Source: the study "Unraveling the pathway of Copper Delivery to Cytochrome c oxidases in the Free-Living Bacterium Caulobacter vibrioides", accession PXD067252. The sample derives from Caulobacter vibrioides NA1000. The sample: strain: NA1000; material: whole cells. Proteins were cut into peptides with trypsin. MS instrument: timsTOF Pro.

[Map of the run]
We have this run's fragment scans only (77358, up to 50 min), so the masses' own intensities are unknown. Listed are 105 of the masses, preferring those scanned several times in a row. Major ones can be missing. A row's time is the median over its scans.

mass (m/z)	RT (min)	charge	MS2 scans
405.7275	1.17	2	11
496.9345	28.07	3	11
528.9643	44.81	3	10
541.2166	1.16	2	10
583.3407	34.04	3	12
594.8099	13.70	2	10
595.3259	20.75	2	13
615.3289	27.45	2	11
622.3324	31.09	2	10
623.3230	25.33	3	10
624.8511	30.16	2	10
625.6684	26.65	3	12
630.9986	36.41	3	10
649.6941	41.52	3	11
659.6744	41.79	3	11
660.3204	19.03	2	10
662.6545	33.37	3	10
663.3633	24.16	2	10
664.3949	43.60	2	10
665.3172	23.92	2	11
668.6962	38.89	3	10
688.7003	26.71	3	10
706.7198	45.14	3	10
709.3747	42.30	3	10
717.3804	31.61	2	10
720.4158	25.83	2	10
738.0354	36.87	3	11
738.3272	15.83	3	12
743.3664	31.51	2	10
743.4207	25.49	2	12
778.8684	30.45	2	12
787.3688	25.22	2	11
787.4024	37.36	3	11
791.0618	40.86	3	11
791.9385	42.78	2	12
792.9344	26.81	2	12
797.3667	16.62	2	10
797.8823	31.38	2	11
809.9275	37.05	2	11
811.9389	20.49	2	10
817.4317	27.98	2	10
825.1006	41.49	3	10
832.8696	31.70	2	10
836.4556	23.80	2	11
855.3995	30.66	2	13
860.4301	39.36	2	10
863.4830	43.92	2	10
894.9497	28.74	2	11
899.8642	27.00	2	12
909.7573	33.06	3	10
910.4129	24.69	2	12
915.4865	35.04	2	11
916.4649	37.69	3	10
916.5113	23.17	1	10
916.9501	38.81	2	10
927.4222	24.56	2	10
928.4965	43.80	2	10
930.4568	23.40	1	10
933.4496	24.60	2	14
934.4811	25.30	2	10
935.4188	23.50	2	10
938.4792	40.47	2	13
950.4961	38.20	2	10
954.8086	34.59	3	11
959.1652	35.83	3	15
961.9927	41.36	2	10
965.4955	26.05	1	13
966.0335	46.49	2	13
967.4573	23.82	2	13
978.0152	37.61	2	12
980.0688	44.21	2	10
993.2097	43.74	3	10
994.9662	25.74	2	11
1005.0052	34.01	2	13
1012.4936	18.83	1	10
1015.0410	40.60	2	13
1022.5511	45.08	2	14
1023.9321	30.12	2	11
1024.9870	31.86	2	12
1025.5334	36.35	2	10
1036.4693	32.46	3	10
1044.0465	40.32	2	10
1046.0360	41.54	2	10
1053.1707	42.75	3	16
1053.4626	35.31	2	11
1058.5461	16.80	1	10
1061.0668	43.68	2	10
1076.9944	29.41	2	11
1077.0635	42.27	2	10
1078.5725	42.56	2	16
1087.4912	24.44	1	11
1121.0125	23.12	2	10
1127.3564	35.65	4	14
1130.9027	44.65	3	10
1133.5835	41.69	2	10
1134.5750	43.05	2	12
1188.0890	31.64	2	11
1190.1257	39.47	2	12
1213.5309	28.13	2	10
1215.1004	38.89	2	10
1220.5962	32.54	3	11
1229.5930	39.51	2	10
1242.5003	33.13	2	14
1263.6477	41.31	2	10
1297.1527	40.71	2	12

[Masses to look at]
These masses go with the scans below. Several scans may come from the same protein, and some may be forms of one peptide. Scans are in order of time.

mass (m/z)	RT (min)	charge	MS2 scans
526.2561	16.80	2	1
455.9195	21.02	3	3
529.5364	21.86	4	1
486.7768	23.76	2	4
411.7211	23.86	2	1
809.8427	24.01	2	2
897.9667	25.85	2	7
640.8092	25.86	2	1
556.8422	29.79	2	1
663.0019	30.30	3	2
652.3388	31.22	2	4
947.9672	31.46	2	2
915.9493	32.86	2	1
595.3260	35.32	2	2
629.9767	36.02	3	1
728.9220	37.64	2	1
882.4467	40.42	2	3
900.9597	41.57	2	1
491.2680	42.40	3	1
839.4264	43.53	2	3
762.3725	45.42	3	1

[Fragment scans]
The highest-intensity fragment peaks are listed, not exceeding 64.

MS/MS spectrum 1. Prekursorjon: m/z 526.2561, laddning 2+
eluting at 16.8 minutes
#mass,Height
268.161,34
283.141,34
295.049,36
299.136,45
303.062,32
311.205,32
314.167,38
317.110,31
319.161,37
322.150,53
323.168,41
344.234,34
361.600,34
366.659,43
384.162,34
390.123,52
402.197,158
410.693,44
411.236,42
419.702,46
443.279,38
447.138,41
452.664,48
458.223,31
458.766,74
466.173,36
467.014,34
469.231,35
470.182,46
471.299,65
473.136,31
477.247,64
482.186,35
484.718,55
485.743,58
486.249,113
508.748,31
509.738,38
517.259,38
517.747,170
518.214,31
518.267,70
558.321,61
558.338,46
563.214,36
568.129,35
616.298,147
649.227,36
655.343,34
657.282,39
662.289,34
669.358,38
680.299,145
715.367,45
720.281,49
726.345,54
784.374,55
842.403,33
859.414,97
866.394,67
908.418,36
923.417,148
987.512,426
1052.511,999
Shortlist: {"KGSVVDM[Oxidation]DGK": "almost certain"}
Protein: Elongation factor P (efp, B8H1A0)
Assigned peaks: 517.747 (prec-NH3²⁺) | 402.197 (y4-CH4SO) | 923.417 (y9) | 616.298 (y6-CH4SO) | 680.299 (y6) | 859.414 (y9-CH4SO) | 866.394 (y8) | 471.299 (b5) | 715.367 (y7-CH4SO) | 517.259 (prec-H2O²⁺) | 669.358 (b7-CH4SO) | 319.161 (y3) | 563.214 (y5-H2O) | 662.289 (y6-H2O)

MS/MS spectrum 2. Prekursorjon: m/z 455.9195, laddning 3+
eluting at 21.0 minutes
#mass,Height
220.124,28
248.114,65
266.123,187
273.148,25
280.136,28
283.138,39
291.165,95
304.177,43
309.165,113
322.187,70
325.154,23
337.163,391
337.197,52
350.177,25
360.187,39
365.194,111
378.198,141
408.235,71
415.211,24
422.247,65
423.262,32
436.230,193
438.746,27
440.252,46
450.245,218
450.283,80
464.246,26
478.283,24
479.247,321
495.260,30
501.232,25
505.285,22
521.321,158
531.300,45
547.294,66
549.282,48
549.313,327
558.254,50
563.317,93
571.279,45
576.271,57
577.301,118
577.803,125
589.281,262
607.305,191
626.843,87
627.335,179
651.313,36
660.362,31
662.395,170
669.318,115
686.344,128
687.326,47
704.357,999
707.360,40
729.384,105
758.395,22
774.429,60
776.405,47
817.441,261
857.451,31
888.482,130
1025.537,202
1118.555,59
Shortlist: {"LVGAHALPQTSSGK": "almost certain"}
Protein: Putative acyl-CoA synthetase CCNA_01223 (CCNA_01223, A0A0H3C605)
Assigned peaks: 704.357 (y7) | 337.163 (internal GAHA) | 549.313 (b6) | 479.247 (y5) | 817.441 (y8) | 450.245 (prec-NH3³⁺) | 1025.537 (y10) | 436.230 (y9-NH3²⁺) | 607.305 (y6) | 266.123 (internal GAH) | 662.395 (b7) | 521.321 (a6) | 378.198 (y4) | 888.482 (y9) | 686.344 (y7-H2O) | 577.803 (y12²⁺ M+1) | 577.301 (y12²⁺) | 365.194 (internal VGAH) | 291.165 (y3) | 322.187 (internal HAL) | 558.254 (internal PQTSSG) | 687.326 (y7-NH3) | 440.252 (internal LPQT) | 531.300 (b6-H2O) | 360.187 (y4-H2O) | 501.232 (internal PQTSS)

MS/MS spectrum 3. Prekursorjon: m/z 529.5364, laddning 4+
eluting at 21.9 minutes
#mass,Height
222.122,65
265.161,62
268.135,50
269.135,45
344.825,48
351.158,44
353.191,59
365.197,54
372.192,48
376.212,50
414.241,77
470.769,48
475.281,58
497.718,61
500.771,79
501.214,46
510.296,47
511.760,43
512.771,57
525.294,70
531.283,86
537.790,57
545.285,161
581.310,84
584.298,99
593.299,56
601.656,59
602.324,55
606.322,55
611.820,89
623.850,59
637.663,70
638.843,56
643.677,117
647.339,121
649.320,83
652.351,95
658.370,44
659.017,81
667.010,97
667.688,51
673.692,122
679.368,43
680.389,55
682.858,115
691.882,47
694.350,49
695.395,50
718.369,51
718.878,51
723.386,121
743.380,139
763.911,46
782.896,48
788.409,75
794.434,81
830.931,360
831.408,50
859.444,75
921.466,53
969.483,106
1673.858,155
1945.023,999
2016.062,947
Shortlist: {"VAQRPQAAAPRPEPTMAAPR": "almost certain"}
Protein: Methyl-accepting chemotaxis protein (CCNA_01727, A0A0H3C7A0)
Assigned peaks: 1945.023 (y18) | 2016.062 (y19) | 830.931 (y16²⁺) | 545.285 (y5) | 743.380 (y7) | 647.339 (y12²⁺) | 682.858 (y13²⁺) | 969.483 (y9) | 611.820 (y11²⁺) | 414.241 (y4) | 680.389 (b6) | 606.322 (y17³⁺) | 718.369 (y14²⁺) | 376.212 (b7²⁺) | 372.192 (y7²⁺)

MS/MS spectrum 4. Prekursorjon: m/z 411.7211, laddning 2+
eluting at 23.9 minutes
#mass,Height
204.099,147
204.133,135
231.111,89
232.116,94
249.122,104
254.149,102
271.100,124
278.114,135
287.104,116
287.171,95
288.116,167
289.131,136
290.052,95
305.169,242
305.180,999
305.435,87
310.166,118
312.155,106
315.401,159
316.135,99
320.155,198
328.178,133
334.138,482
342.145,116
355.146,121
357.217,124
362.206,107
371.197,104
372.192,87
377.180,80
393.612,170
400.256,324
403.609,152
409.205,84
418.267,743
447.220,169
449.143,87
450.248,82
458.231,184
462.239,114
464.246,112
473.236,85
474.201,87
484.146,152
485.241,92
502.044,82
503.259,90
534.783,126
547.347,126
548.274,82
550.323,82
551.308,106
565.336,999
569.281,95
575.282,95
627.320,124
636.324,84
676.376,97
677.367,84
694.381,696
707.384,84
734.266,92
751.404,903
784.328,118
Shortlist: {"AGEFLTGK": "almost certain"}
Protein: Methyl-accepting chemotaxis protein (CCNA_01727, A0A0H3C7A0)
Assigned peaks: 305.180 (y3) | 565.336 (y5) | 751.404 (y7) | 418.267 (y4) | 694.381 (y6) | 334.138 (internal GEF) | 400.256 (y4-H2O) | 204.133 (y2) | 362.206 (internal FLT) | 676.376 (y6-H2O) | 287.171 (y3-H2O)

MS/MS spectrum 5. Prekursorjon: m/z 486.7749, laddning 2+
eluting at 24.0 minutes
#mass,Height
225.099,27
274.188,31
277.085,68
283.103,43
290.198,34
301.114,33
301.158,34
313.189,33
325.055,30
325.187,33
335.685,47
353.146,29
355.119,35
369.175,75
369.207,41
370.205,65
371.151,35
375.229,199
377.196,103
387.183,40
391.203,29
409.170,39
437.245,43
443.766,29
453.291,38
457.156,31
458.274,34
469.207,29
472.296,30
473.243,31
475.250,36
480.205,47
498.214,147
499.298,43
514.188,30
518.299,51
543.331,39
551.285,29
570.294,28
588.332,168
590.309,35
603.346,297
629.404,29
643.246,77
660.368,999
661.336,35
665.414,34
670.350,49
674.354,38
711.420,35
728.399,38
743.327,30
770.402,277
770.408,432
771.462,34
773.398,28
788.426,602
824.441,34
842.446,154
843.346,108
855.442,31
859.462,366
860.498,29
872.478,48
Shortlist: {"LAQGDLTVR": "almost certain"}
Protein: Methyl-accepting chemotaxis protein (CCNA_01727, A0A0H3C7A0)
Assigned peaks: 660.368 (y6) | 788.426 (y7) | 770.408 (y7-H2O) | 859.462 (y8) | 603.346 (y5) | 370.205 (b4) | 301.114 (internal QGD) | 313.189 (b3) | 274.188 (y2)

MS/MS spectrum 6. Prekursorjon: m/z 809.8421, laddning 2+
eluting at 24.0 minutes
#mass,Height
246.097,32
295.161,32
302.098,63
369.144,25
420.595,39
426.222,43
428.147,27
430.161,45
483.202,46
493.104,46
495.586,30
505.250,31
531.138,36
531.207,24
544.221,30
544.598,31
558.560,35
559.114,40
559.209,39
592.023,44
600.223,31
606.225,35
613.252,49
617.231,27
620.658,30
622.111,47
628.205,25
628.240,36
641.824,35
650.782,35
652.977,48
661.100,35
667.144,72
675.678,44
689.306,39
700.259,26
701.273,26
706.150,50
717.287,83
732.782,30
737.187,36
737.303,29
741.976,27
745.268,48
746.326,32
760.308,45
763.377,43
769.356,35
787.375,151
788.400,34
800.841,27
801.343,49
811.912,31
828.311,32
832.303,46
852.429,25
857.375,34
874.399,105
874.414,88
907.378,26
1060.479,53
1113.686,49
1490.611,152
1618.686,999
Shortlist: unassigned

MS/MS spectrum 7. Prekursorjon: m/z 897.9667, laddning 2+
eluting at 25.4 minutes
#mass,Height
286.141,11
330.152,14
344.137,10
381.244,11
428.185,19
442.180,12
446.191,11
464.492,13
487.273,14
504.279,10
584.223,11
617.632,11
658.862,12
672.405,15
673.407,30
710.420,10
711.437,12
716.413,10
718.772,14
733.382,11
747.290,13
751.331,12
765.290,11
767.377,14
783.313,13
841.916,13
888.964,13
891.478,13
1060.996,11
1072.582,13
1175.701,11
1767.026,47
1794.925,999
Shortlist: {"GQ[Deamidated]TASSSYKPAVLSNGVK": "about even"}
Protein: Elongation factor P (efp, B8H1A0), if the peptide is right
Assigned peaks: 1794.925 (prec) | 428.185 (b5-H2O) | 783.313 (b8) | 888.964 (prec-H2O²⁺) | 1175.701 (y11) | 446.191 (b5) | 765.290 (b8-H2O) | 504.279 (y5)

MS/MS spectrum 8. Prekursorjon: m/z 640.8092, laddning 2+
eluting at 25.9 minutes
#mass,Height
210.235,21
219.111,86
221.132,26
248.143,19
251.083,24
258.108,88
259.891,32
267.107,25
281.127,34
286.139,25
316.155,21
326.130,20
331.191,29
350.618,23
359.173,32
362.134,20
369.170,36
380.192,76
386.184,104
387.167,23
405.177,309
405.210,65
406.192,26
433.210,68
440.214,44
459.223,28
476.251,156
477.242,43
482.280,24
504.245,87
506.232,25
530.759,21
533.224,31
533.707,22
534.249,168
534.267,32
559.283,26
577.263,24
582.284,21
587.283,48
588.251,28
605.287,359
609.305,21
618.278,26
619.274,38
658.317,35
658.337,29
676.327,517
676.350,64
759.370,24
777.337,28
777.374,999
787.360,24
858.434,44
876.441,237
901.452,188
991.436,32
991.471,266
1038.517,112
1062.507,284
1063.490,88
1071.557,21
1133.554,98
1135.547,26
Shortlist: {"FAADVTAAETER": "almost certain"}
Protein: Methyl-accepting chemotaxis protein (CCNA_01727, A0A0H3C7A0)
Assigned peaks: 777.374 (y7) | 676.327 (b7) | 605.287 (b6) | 405.177 (b4) | 1062.507 (y10) | 991.471 (y9) | 876.441 (y8) | 534.249 (y4) | 476.251 (a5) | 1133.554 (y11) | 258.108 (internal AAD) | 504.245 (b5) | 219.111 (b2) | 380.192 (y7-H2O²⁺) | 405.210 (y3) | 587.283 (b6-H2O) | 858.434 (y8-H2O) | 658.317 (b7-H2O) | 286.139 (internal ADV) | 759.370 (y7-H2O) | 387.167 (b4-H2O)

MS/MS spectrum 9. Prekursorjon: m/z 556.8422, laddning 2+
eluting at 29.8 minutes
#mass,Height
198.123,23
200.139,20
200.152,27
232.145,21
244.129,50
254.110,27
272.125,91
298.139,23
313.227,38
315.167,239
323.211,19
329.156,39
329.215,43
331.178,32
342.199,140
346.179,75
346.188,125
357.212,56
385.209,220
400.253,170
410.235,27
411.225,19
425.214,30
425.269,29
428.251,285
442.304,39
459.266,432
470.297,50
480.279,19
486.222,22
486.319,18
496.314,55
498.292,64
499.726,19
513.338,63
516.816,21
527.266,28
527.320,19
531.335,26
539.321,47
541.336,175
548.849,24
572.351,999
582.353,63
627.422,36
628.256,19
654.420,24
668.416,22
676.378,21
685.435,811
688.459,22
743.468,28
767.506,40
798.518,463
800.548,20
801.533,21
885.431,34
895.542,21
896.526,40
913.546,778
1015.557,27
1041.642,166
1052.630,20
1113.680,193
Shortlist: {"AKDLIILNGR": "almost certain"}
Protein: Putative acyl-CoA synthetase CCNA_01223 (CCNA_01223, A0A0H3C605)
Assigned peaks: 572.351 (y5) | 685.435 (y6) | 913.546 (y8) | 798.518 (y7) | 459.266 (y4) | 428.251 (b4) | 315.167 (b3) | 541.336 (b5) | 400.253 (a4) | 1041.642 (y9) | 346.179 (y3) | 513.338 (a5) | 357.212 (internal KDL) | 244.129 (internal KD) | 470.297 (internal KDLI) | 767.506 (b7) | 896.526 (y8-NH3) | 329.156 (y3-NH3) | 410.235 (b4-H2O) | 654.420 (b6) | 298.139 (b3-NH3) | 668.416 (y6-NH3) | 895.542 (y8-H2O) | 200.139 (b2) | 411.225 (b4-NH3)

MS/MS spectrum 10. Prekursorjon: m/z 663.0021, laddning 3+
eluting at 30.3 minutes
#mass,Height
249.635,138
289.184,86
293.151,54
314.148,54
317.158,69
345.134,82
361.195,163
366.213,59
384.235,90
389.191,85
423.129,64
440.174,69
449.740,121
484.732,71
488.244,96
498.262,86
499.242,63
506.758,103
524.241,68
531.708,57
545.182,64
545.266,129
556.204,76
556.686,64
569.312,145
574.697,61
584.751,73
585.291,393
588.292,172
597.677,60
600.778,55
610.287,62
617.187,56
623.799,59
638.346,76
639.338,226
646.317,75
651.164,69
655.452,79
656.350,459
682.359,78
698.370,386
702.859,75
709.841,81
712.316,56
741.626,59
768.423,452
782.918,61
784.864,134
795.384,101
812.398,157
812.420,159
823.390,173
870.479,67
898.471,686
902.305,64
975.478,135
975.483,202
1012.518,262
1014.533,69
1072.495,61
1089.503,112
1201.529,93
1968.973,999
Shortlist: {"RVQGQSLENYNLSHWR": "almost certain"}
Protein: Putative acyl-CoA synthetase CCNA_01223 (CCNA_01223, A0A0H3C605)
Assigned peaks: 898.471 (b8) | 656.350 (b6) | 585.291 (y4) | 698.370 (y5) | 1012.518 (b9) | 588.292 (b10²⁺) | 361.195 (y2) | 812.420 (y6) | 569.312 (b5) | 249.635 (y3²⁺) | 975.478 (y7) | 545.266 (y8²⁺) | 449.740 (b8²⁺) | 1089.503 (y8) | 506.758 (b9²⁺) | 795.384 (y6-NH3) | 488.244 (y7²⁺) | 1201.529 (y9-NH3) | 384.235 (b3) | 498.262 (y3) | 709.841 (y11²⁺) | 638.346 (b6-H2O) | 870.479 (a8) | 1072.495 (y8-NH3) | 600.778 (y9-H2O²⁺) | 293.151 (y4²⁺) | 314.148 (internal QGQ)

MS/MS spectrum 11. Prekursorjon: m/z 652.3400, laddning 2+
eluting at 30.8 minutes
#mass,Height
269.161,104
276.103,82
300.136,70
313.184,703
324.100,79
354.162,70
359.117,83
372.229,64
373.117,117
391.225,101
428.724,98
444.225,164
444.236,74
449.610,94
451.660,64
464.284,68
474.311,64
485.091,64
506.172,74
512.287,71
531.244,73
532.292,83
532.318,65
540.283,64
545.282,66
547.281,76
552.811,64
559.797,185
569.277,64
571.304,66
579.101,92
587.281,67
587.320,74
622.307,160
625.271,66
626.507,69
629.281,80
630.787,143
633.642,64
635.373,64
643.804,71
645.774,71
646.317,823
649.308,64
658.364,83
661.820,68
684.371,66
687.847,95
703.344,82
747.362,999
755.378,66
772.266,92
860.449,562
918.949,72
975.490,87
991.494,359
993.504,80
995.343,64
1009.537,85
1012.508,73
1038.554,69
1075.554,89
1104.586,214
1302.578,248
Shortlist: {"AQLMITPTASDR": "highly likely"}
Protein: Putative acyl-CoA synthetase CCNA_01223 (CCNA_01223, A0A0H3C605)
Assigned peaks: 747.362 (y7) | 646.317 (y6) | 313.184 (b3) | 860.449 (y8) | 991.494 (y9) | 1104.586 (y10) | 444.225 (b4) | 658.364 (b6) | 629.281 (y6-NH3) | 531.244 (y5-H2O) | 540.283 (b5-NH3)

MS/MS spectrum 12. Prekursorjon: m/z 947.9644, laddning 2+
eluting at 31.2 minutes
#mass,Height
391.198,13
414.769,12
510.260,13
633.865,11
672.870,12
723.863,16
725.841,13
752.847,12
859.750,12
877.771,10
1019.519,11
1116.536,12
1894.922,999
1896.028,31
Shortlist: {"FAADVTAAETERLESER": "about even"}
Protein: Methyl-accepting chemotaxis protein (CCNA_01727, A0A0H3C7A0), if the peptide is right
Assigned peaks: 1894.922 (prec) | 391.198 (y3) | 510.260 (y8²⁺) | 1019.519 (y8)

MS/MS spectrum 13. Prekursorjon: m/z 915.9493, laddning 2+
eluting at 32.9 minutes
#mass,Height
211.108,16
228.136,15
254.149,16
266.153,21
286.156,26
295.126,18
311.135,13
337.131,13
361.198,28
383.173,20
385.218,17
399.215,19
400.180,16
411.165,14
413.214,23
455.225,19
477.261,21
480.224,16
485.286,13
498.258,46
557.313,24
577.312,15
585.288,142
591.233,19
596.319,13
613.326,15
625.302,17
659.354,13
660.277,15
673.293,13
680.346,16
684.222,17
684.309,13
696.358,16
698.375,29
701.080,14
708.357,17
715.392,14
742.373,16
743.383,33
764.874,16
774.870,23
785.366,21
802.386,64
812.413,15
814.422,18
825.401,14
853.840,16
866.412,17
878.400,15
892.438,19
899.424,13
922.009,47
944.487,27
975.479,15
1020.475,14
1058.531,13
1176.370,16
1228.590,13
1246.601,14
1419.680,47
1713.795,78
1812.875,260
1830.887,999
Against scan 10, this peptide measures about 156.10 Da lighter. The peaks in common include scan 10's y2, y3, y4, y5, y6 and y7. Moved by the same mass: scan 10's b3 to 228.136 (b2 here), b5 to 413.214 (b4 here), b8 to 742.373 (b7 here).
Shortlist: {"VQGQSLENYNLSHWR": "almost certain"}
Protein: Putative acyl-CoA synthetase CCNA_01223 (CCNA_01223, A0A0H3C605)
Assigned peaks: 1830.887 (prec) | 585.288 (y4) | 1713.795 (y14-H2O) | 802.386 (y13²⁺) | 498.258 (y3) | 698.375 (y5) | 361.198 (y2) | 413.214 (b4) | 866.412 (y14²⁺) | 385.218 (a4) | 742.373 (b7) | 764.874 (y12-H2O²⁺) | 211.108 (b2-NH3) | 228.136 (b2) | 613.326 (b6) | 812.413 (y6) | 975.479 (y7) | 1246.601 (b11) | 1228.590 (b11-H2O)

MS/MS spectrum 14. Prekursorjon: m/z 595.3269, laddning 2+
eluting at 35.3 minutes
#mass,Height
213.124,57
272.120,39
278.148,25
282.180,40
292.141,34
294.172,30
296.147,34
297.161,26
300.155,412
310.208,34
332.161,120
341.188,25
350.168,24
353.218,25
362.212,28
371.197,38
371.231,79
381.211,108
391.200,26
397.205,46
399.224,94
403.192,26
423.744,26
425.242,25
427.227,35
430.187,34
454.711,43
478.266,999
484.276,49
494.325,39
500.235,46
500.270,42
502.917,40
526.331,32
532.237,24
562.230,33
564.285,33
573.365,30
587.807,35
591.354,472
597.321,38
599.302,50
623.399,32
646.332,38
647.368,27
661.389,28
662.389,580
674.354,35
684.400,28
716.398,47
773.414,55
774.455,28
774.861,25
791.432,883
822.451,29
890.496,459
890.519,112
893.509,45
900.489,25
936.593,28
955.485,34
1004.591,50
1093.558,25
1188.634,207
Shortlist: {"GELVEALPYAK": "almost certain"}
Protein: Putative acyl-CoA synthetase CCNA_01223 (CCNA_01223, A0A0H3C605)
Assigned peaks: 478.266 (y4) | 791.432 (y7) | 662.389 (y6) | 591.354 (y5) | 890.496 (y8) | 300.155 (b3) | 332.161 (internal PYA) | 381.211 (y3) | 399.224 (b4) | 371.231 (a4) | 773.414 (y7-H2O) | 599.302 (b6) | 282.180 (internal ALP)

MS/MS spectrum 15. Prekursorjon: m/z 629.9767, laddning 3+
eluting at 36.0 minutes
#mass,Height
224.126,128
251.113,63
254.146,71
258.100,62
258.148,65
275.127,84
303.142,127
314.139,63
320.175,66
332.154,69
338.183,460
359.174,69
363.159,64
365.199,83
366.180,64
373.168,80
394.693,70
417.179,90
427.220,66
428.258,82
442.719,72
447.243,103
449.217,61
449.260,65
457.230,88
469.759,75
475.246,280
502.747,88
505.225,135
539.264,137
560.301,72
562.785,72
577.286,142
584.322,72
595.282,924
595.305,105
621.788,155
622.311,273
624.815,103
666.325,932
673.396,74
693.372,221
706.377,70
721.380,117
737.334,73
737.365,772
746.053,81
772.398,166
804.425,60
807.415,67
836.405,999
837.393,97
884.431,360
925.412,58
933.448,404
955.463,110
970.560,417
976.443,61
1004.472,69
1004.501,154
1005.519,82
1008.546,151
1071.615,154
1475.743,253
Shortlist: {"HHSLFVDPAFAAGAEYR": "almost certain"}
Protein: Methyl-accepting chemotaxis protein (CCNA_01727, A0A0H3C7A0)
Assigned peaks: 836.405 (b7) | 666.325 (y6) | 595.282 (y5) | 737.365 (y7) | 338.183 (y2) | 933.448 (b8) | 884.431 (y8) | 475.246 (b4) | 622.311 (b5) | 1004.501 (b9) | 721.380 (b6) | 955.463 (y9) | 624.815 (y12-H2O²⁺) | 457.230 (b4-H2O) | 502.747 (b9²⁺) | 275.127 (b2) | 442.719 (y8²⁺) | 807.415 (y15²⁺) | 320.175 (y2-H2O) | 449.217 (y3-H2O)

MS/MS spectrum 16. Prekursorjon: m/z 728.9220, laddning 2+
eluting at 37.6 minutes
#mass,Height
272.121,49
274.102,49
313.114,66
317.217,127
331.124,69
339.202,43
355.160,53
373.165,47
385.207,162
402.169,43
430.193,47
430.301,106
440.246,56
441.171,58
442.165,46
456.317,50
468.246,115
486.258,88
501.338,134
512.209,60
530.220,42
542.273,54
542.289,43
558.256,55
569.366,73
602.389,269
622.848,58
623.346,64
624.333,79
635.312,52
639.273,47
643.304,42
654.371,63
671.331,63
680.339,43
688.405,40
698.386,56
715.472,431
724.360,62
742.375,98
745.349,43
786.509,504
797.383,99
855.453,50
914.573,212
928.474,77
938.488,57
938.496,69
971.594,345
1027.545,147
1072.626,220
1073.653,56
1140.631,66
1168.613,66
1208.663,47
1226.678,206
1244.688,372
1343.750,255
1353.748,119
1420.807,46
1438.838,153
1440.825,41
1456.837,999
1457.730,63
Shortlist: {"LVGDTGQALTAIVAK": "almost certain"}
Protein: Methyl-accepting chemotaxis protein (CCNA_01727, A0A0H3C7A0)
Assigned peaks: 1456.837 (prec) | 786.509 (y8) | 715.472 (y7) | 1244.688 (y13) | 971.594 (y10) | 602.389 (y6) | 1343.750 (y14) | 1072.626 (y11) | 914.573 (y9) | 1226.678 (y13-H2O) | 385.207 (b4) | 1027.545 (b11) | 501.338 (y5) | 317.217 (y3) | 468.246 (b5-H2O) | 430.301 (y4) | 742.375 (b8) | 486.258 (b5) | 331.124 (internal GDTG) | 938.496 (b10-H2O) | 1140.631 (b12) | 623.346 (y13²⁺ M+1) | 671.331 (b7) | 724.360 (b8-H2O) | 622.848 (y13²⁺) | 855.453 (b9) | 274.102 (internal GDT)

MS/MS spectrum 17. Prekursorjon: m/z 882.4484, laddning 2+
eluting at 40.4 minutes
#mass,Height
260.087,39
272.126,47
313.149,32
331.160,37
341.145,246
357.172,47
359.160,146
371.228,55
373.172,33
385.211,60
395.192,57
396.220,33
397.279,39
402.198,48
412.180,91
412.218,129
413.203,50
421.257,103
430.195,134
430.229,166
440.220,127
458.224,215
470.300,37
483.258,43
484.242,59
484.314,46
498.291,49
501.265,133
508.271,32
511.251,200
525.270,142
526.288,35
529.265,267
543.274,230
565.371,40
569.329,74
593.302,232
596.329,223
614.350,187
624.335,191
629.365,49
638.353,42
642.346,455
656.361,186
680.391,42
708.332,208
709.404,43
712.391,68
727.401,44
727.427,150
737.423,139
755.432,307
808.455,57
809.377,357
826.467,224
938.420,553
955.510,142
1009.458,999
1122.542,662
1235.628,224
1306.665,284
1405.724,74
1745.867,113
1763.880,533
Shortlist: {"VGDSVALLAETDGDFVR": "almost certain"}
Protein: Putative acyl-CoA synthetase CCNA_01223 (CCNA_01223, A0A0H3C605)
Assigned peaks: 1009.458 (y9) | 1122.542 (y10) | 938.420 (y8) | 1763.880 (prec) | 642.346 (b7) | 809.377 (y7) | 755.432 (b8) | 1306.665 (y12) | 529.265 (b6) | 341.145 (b4-H2O) | 593.302 (y5) | 826.467 (b9) | 1235.628 (y11) | 458.224 (b5) | 708.332 (y6) | 511.251 (b6-H2O) | 624.335 (b7-H2O) | 614.350 (a7) | 430.229 (a5) | 359.160 (b4) | 955.510 (b10) | 737.423 (b8-H2O) | 501.265 (a6) | 421.257 (y3) | 1405.724 (y13) | 808.455 (b9-H2O) | 371.228 (internal SVAL) | 272.126 (b3) | 397.279 (internal VALL) | 260.087 (internal GDS) | 331.160 (a4) | 373.172 (internal DSVA)

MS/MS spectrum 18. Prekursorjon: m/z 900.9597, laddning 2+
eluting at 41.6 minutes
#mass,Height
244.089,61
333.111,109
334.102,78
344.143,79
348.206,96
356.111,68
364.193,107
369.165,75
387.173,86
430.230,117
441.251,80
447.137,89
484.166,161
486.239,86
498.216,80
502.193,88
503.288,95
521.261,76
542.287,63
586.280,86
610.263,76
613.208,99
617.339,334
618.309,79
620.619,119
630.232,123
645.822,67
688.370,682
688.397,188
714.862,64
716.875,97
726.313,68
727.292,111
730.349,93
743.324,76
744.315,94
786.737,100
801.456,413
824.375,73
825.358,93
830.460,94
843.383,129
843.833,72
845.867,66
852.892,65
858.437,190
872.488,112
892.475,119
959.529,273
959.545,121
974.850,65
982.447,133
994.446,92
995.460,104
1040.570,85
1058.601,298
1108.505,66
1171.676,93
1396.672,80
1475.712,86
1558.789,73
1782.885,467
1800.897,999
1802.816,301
Shortlist: {"QEQDEIVSALANSLQR": "almost certain"}
Protein: Methyl-accepting chemotaxis protein (CCNA_01727, A0A0H3C7A0)
Assigned peaks: 1800.897 (prec) | 688.370 (y6) | 801.456 (y7) | 617.339 (y5) | 1058.601 (y10) | 959.529 (y9) | 484.166 (b4-NH3) | 982.447 (b9-H2O) | 630.232 (b5) | 872.488 (y8) | 613.208 (b5-NH3) | 503.288 (y4) | 825.358 (b7-NH3) | 1171.676 (y11) | 1040.570 (y10-H2O) | 743.324 (b6) | 824.375 (b7-H2O)

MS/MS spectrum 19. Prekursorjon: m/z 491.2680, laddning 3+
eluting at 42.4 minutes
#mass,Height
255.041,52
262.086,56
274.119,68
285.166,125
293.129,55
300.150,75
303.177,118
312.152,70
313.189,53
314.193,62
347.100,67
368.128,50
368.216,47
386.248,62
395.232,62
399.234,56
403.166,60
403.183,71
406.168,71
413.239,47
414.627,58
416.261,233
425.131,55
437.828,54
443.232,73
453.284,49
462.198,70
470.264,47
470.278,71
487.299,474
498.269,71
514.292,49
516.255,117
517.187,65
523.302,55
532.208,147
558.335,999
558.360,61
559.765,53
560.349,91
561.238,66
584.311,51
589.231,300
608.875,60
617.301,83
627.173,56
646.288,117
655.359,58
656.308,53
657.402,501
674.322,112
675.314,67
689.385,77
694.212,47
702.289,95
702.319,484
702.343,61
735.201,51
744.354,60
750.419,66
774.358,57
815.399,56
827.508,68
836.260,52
Shortlist: {"IC[Carbamidomethyl]ELEGIVAAIQR": "almost certain"}
Protein: Methyl-accepting chemotaxis protein (CCNA_01727, A0A0H3C7A0)
Assigned peaks: 558.335 (y5) | 657.402 (y6) | 702.319 (b6) | 487.299 (y4) | 416.261 (y3) | 532.208 (internal C[Carbamidomethyl]ELE) | 285.166 (y2-H2O) | 303.177 (y2) | 516.255 (b4) | 674.322 (a6) | 470.278 (y4-NH3) | 274.119 (b2) | 827.508 (y8) | 403.166 (b3) | 399.234 (y3-NH3) | 815.399 (b7) | 313.189 (internal AIQ) | 413.239 (internal LEGI) | 470.264 (y9-NH3²⁺)

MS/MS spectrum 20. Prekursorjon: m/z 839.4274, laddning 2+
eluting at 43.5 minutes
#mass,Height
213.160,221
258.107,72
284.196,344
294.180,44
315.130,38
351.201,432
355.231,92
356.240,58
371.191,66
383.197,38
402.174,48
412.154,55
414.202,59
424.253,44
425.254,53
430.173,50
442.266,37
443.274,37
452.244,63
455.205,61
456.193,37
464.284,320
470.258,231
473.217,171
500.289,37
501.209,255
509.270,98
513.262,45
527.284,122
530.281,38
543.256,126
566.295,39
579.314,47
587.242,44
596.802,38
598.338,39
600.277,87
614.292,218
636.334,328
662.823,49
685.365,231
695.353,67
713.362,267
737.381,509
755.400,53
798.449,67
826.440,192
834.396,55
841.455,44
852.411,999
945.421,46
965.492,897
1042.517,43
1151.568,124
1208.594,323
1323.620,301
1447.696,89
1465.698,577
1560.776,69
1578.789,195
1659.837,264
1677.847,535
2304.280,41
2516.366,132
Shortlist: {"VLAADGWLDTGDIGFK": "almost certain"}
Protein: Putative acyl-CoA synthetase CCNA_01223 (CCNA_01223, A0A0H3C605)
Assigned peaks: 852.411 (y8) | 965.492 (y9) | 1465.698 (y14) | 1677.847 (prec) | 737.381 (y7) | 351.201 (y3) | 284.196 (b3) | 636.334 (y6) | 1208.594 (y11) | 464.284 (y4) | 1323.620 (y12) | 713.362 (b7) | 470.258 (b5) | 685.365 (a7) | 213.160 (b2) | 1578.789 (y15) | 826.440 (b8) | 1151.568 (y10) | 527.284 (b6) | 509.270 (b6-H2O) | 355.231 (b4) | 1447.696 (y14-H2O) | 258.107 (internal AAD) | 1560.776 (y15-H2O) | 695.353 (b7-H2O) | 798.449 (a8) | 371.191 (internal LAAD) | 452.244 (b5-H2O) | 834.396 (y8-H2O) | 430.173 (internal ADGW) | 579.314 (y5) | 294.180 (y2) | 1042.517 (b10) | 315.130 (internal AADG) | 442.266 (a5)

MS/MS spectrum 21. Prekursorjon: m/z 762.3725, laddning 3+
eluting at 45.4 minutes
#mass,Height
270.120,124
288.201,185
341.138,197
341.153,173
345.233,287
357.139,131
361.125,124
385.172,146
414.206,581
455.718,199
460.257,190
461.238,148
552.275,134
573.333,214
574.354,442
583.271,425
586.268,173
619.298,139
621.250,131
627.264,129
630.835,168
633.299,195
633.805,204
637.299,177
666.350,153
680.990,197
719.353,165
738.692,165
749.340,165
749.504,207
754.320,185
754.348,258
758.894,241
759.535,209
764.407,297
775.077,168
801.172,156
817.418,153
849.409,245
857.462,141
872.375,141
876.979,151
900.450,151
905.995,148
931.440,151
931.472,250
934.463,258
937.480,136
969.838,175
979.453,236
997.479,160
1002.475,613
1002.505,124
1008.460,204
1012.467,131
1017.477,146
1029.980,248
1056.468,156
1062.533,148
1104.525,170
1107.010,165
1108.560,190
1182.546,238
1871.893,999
Shortlist: {"NIWPQDLEWTADNEIDGLR": "highly likely"}
Protein: Putative acyl-CoA synthetase CCNA_01223 (CCNA_01223, A0A0H3C605)
Assigned peaks: 1871.893 (y16) | 1002.475 (y9) | 414.206 (b3) | 583.271 (internal PQDLE) | 754.348 (b6) | 849.409 (b7-H2O) | 1182.546 (b9) | 979.453 (b8-NH3) | 573.333 (y5) | 460.257 (y4) | 288.201 (y2) | 931.440 (y8) | 552.275 (y10²⁺)

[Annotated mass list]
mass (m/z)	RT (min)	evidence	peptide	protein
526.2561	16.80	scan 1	KGSVVDM[Oxidation]DGK	efp
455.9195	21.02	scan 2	LVGAHALPQTSSGK	CCNA_01223
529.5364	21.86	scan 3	VAQRPQAAAPRPEPTMAAPR	Methyl-accepting chemotaxis protein (A0A0H3C7A0)
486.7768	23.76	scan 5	LAQGDLTVR	Methyl-accepting chemotaxis protein (A0A0H3C7A0)
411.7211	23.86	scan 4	AGEFLTGK	Methyl-accepting chemotaxis protein (A0A0H3C7A0)
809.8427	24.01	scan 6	no label	-
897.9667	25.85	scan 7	GQ[Deamidated]TASSSYKPAVLSNGVK (uncertain)	efp, if the peptide is right
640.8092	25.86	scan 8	FAADVTAAETER	Methyl-accepting chemotaxis protein (A0A0H3C7A0)
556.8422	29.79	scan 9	AKDLIILNGR	CCNA_01223
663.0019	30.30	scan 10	RVQGQSLENYNLSHWR	CCNA_01223
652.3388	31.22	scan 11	AQLMITPTASDR	CCNA_01223
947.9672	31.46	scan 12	FAADVTAAETERLESER (uncertain)	Methyl-accepting chemotaxis protein (A0A0H3C7A0), if the peptide is right
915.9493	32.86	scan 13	VQGQSLENYNLSHWR	CCNA_01223
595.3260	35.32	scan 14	GELVEALPYAK	CCNA_01223
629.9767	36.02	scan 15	HHSLFVDPAFAAGAEYR	Methyl-accepting chemotaxis protein (A0A0H3C7A0)
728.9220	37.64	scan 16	LVGDTGQALTAIVAK	Methyl-accepting chemotaxis protein (A0A0H3C7A0)
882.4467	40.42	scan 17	VGDSVALLAETDGDFVR	CCNA_01223
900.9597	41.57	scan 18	QEQDEIVSALANSLQR	Methyl-accepting chemotaxis protein (A0A0H3C7A0)
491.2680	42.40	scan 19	IC[Carbamidomethyl]ELEGIVAAIQR	Methyl-accepting chemotaxis protein (A0A0H3C7A0)
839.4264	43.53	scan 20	VLAADGWLDTGDIGFK	CCNA_01223
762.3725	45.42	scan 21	NIWPQDLEWTADNEIDGLR	CCNA_01223

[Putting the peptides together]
- Scans 2, 9, 10, 11, 13, 14, 17, 20 and 21: 9 peptides of Putative acyl-CoA synthetase CCNA_01223 (CCNA_01223, A0A0H3C605). These scans cover residues 3-14, 45-55, 74-90, 286-301, 434-449, 460-488 and 542-555 of its 572 residues.
- Scans 3, 4, 5, 8, 15, 16, 18 and 19: 8 peptides of Methyl-accepting chemotaxis protein (CCNA_01727, A0A0H3C7A0). These scans cover residues 17-29, 64-80, 88-95, 128-139, 151-175, 369-383 and 457-476 of its 501 residues. Scan 12 may belong here too.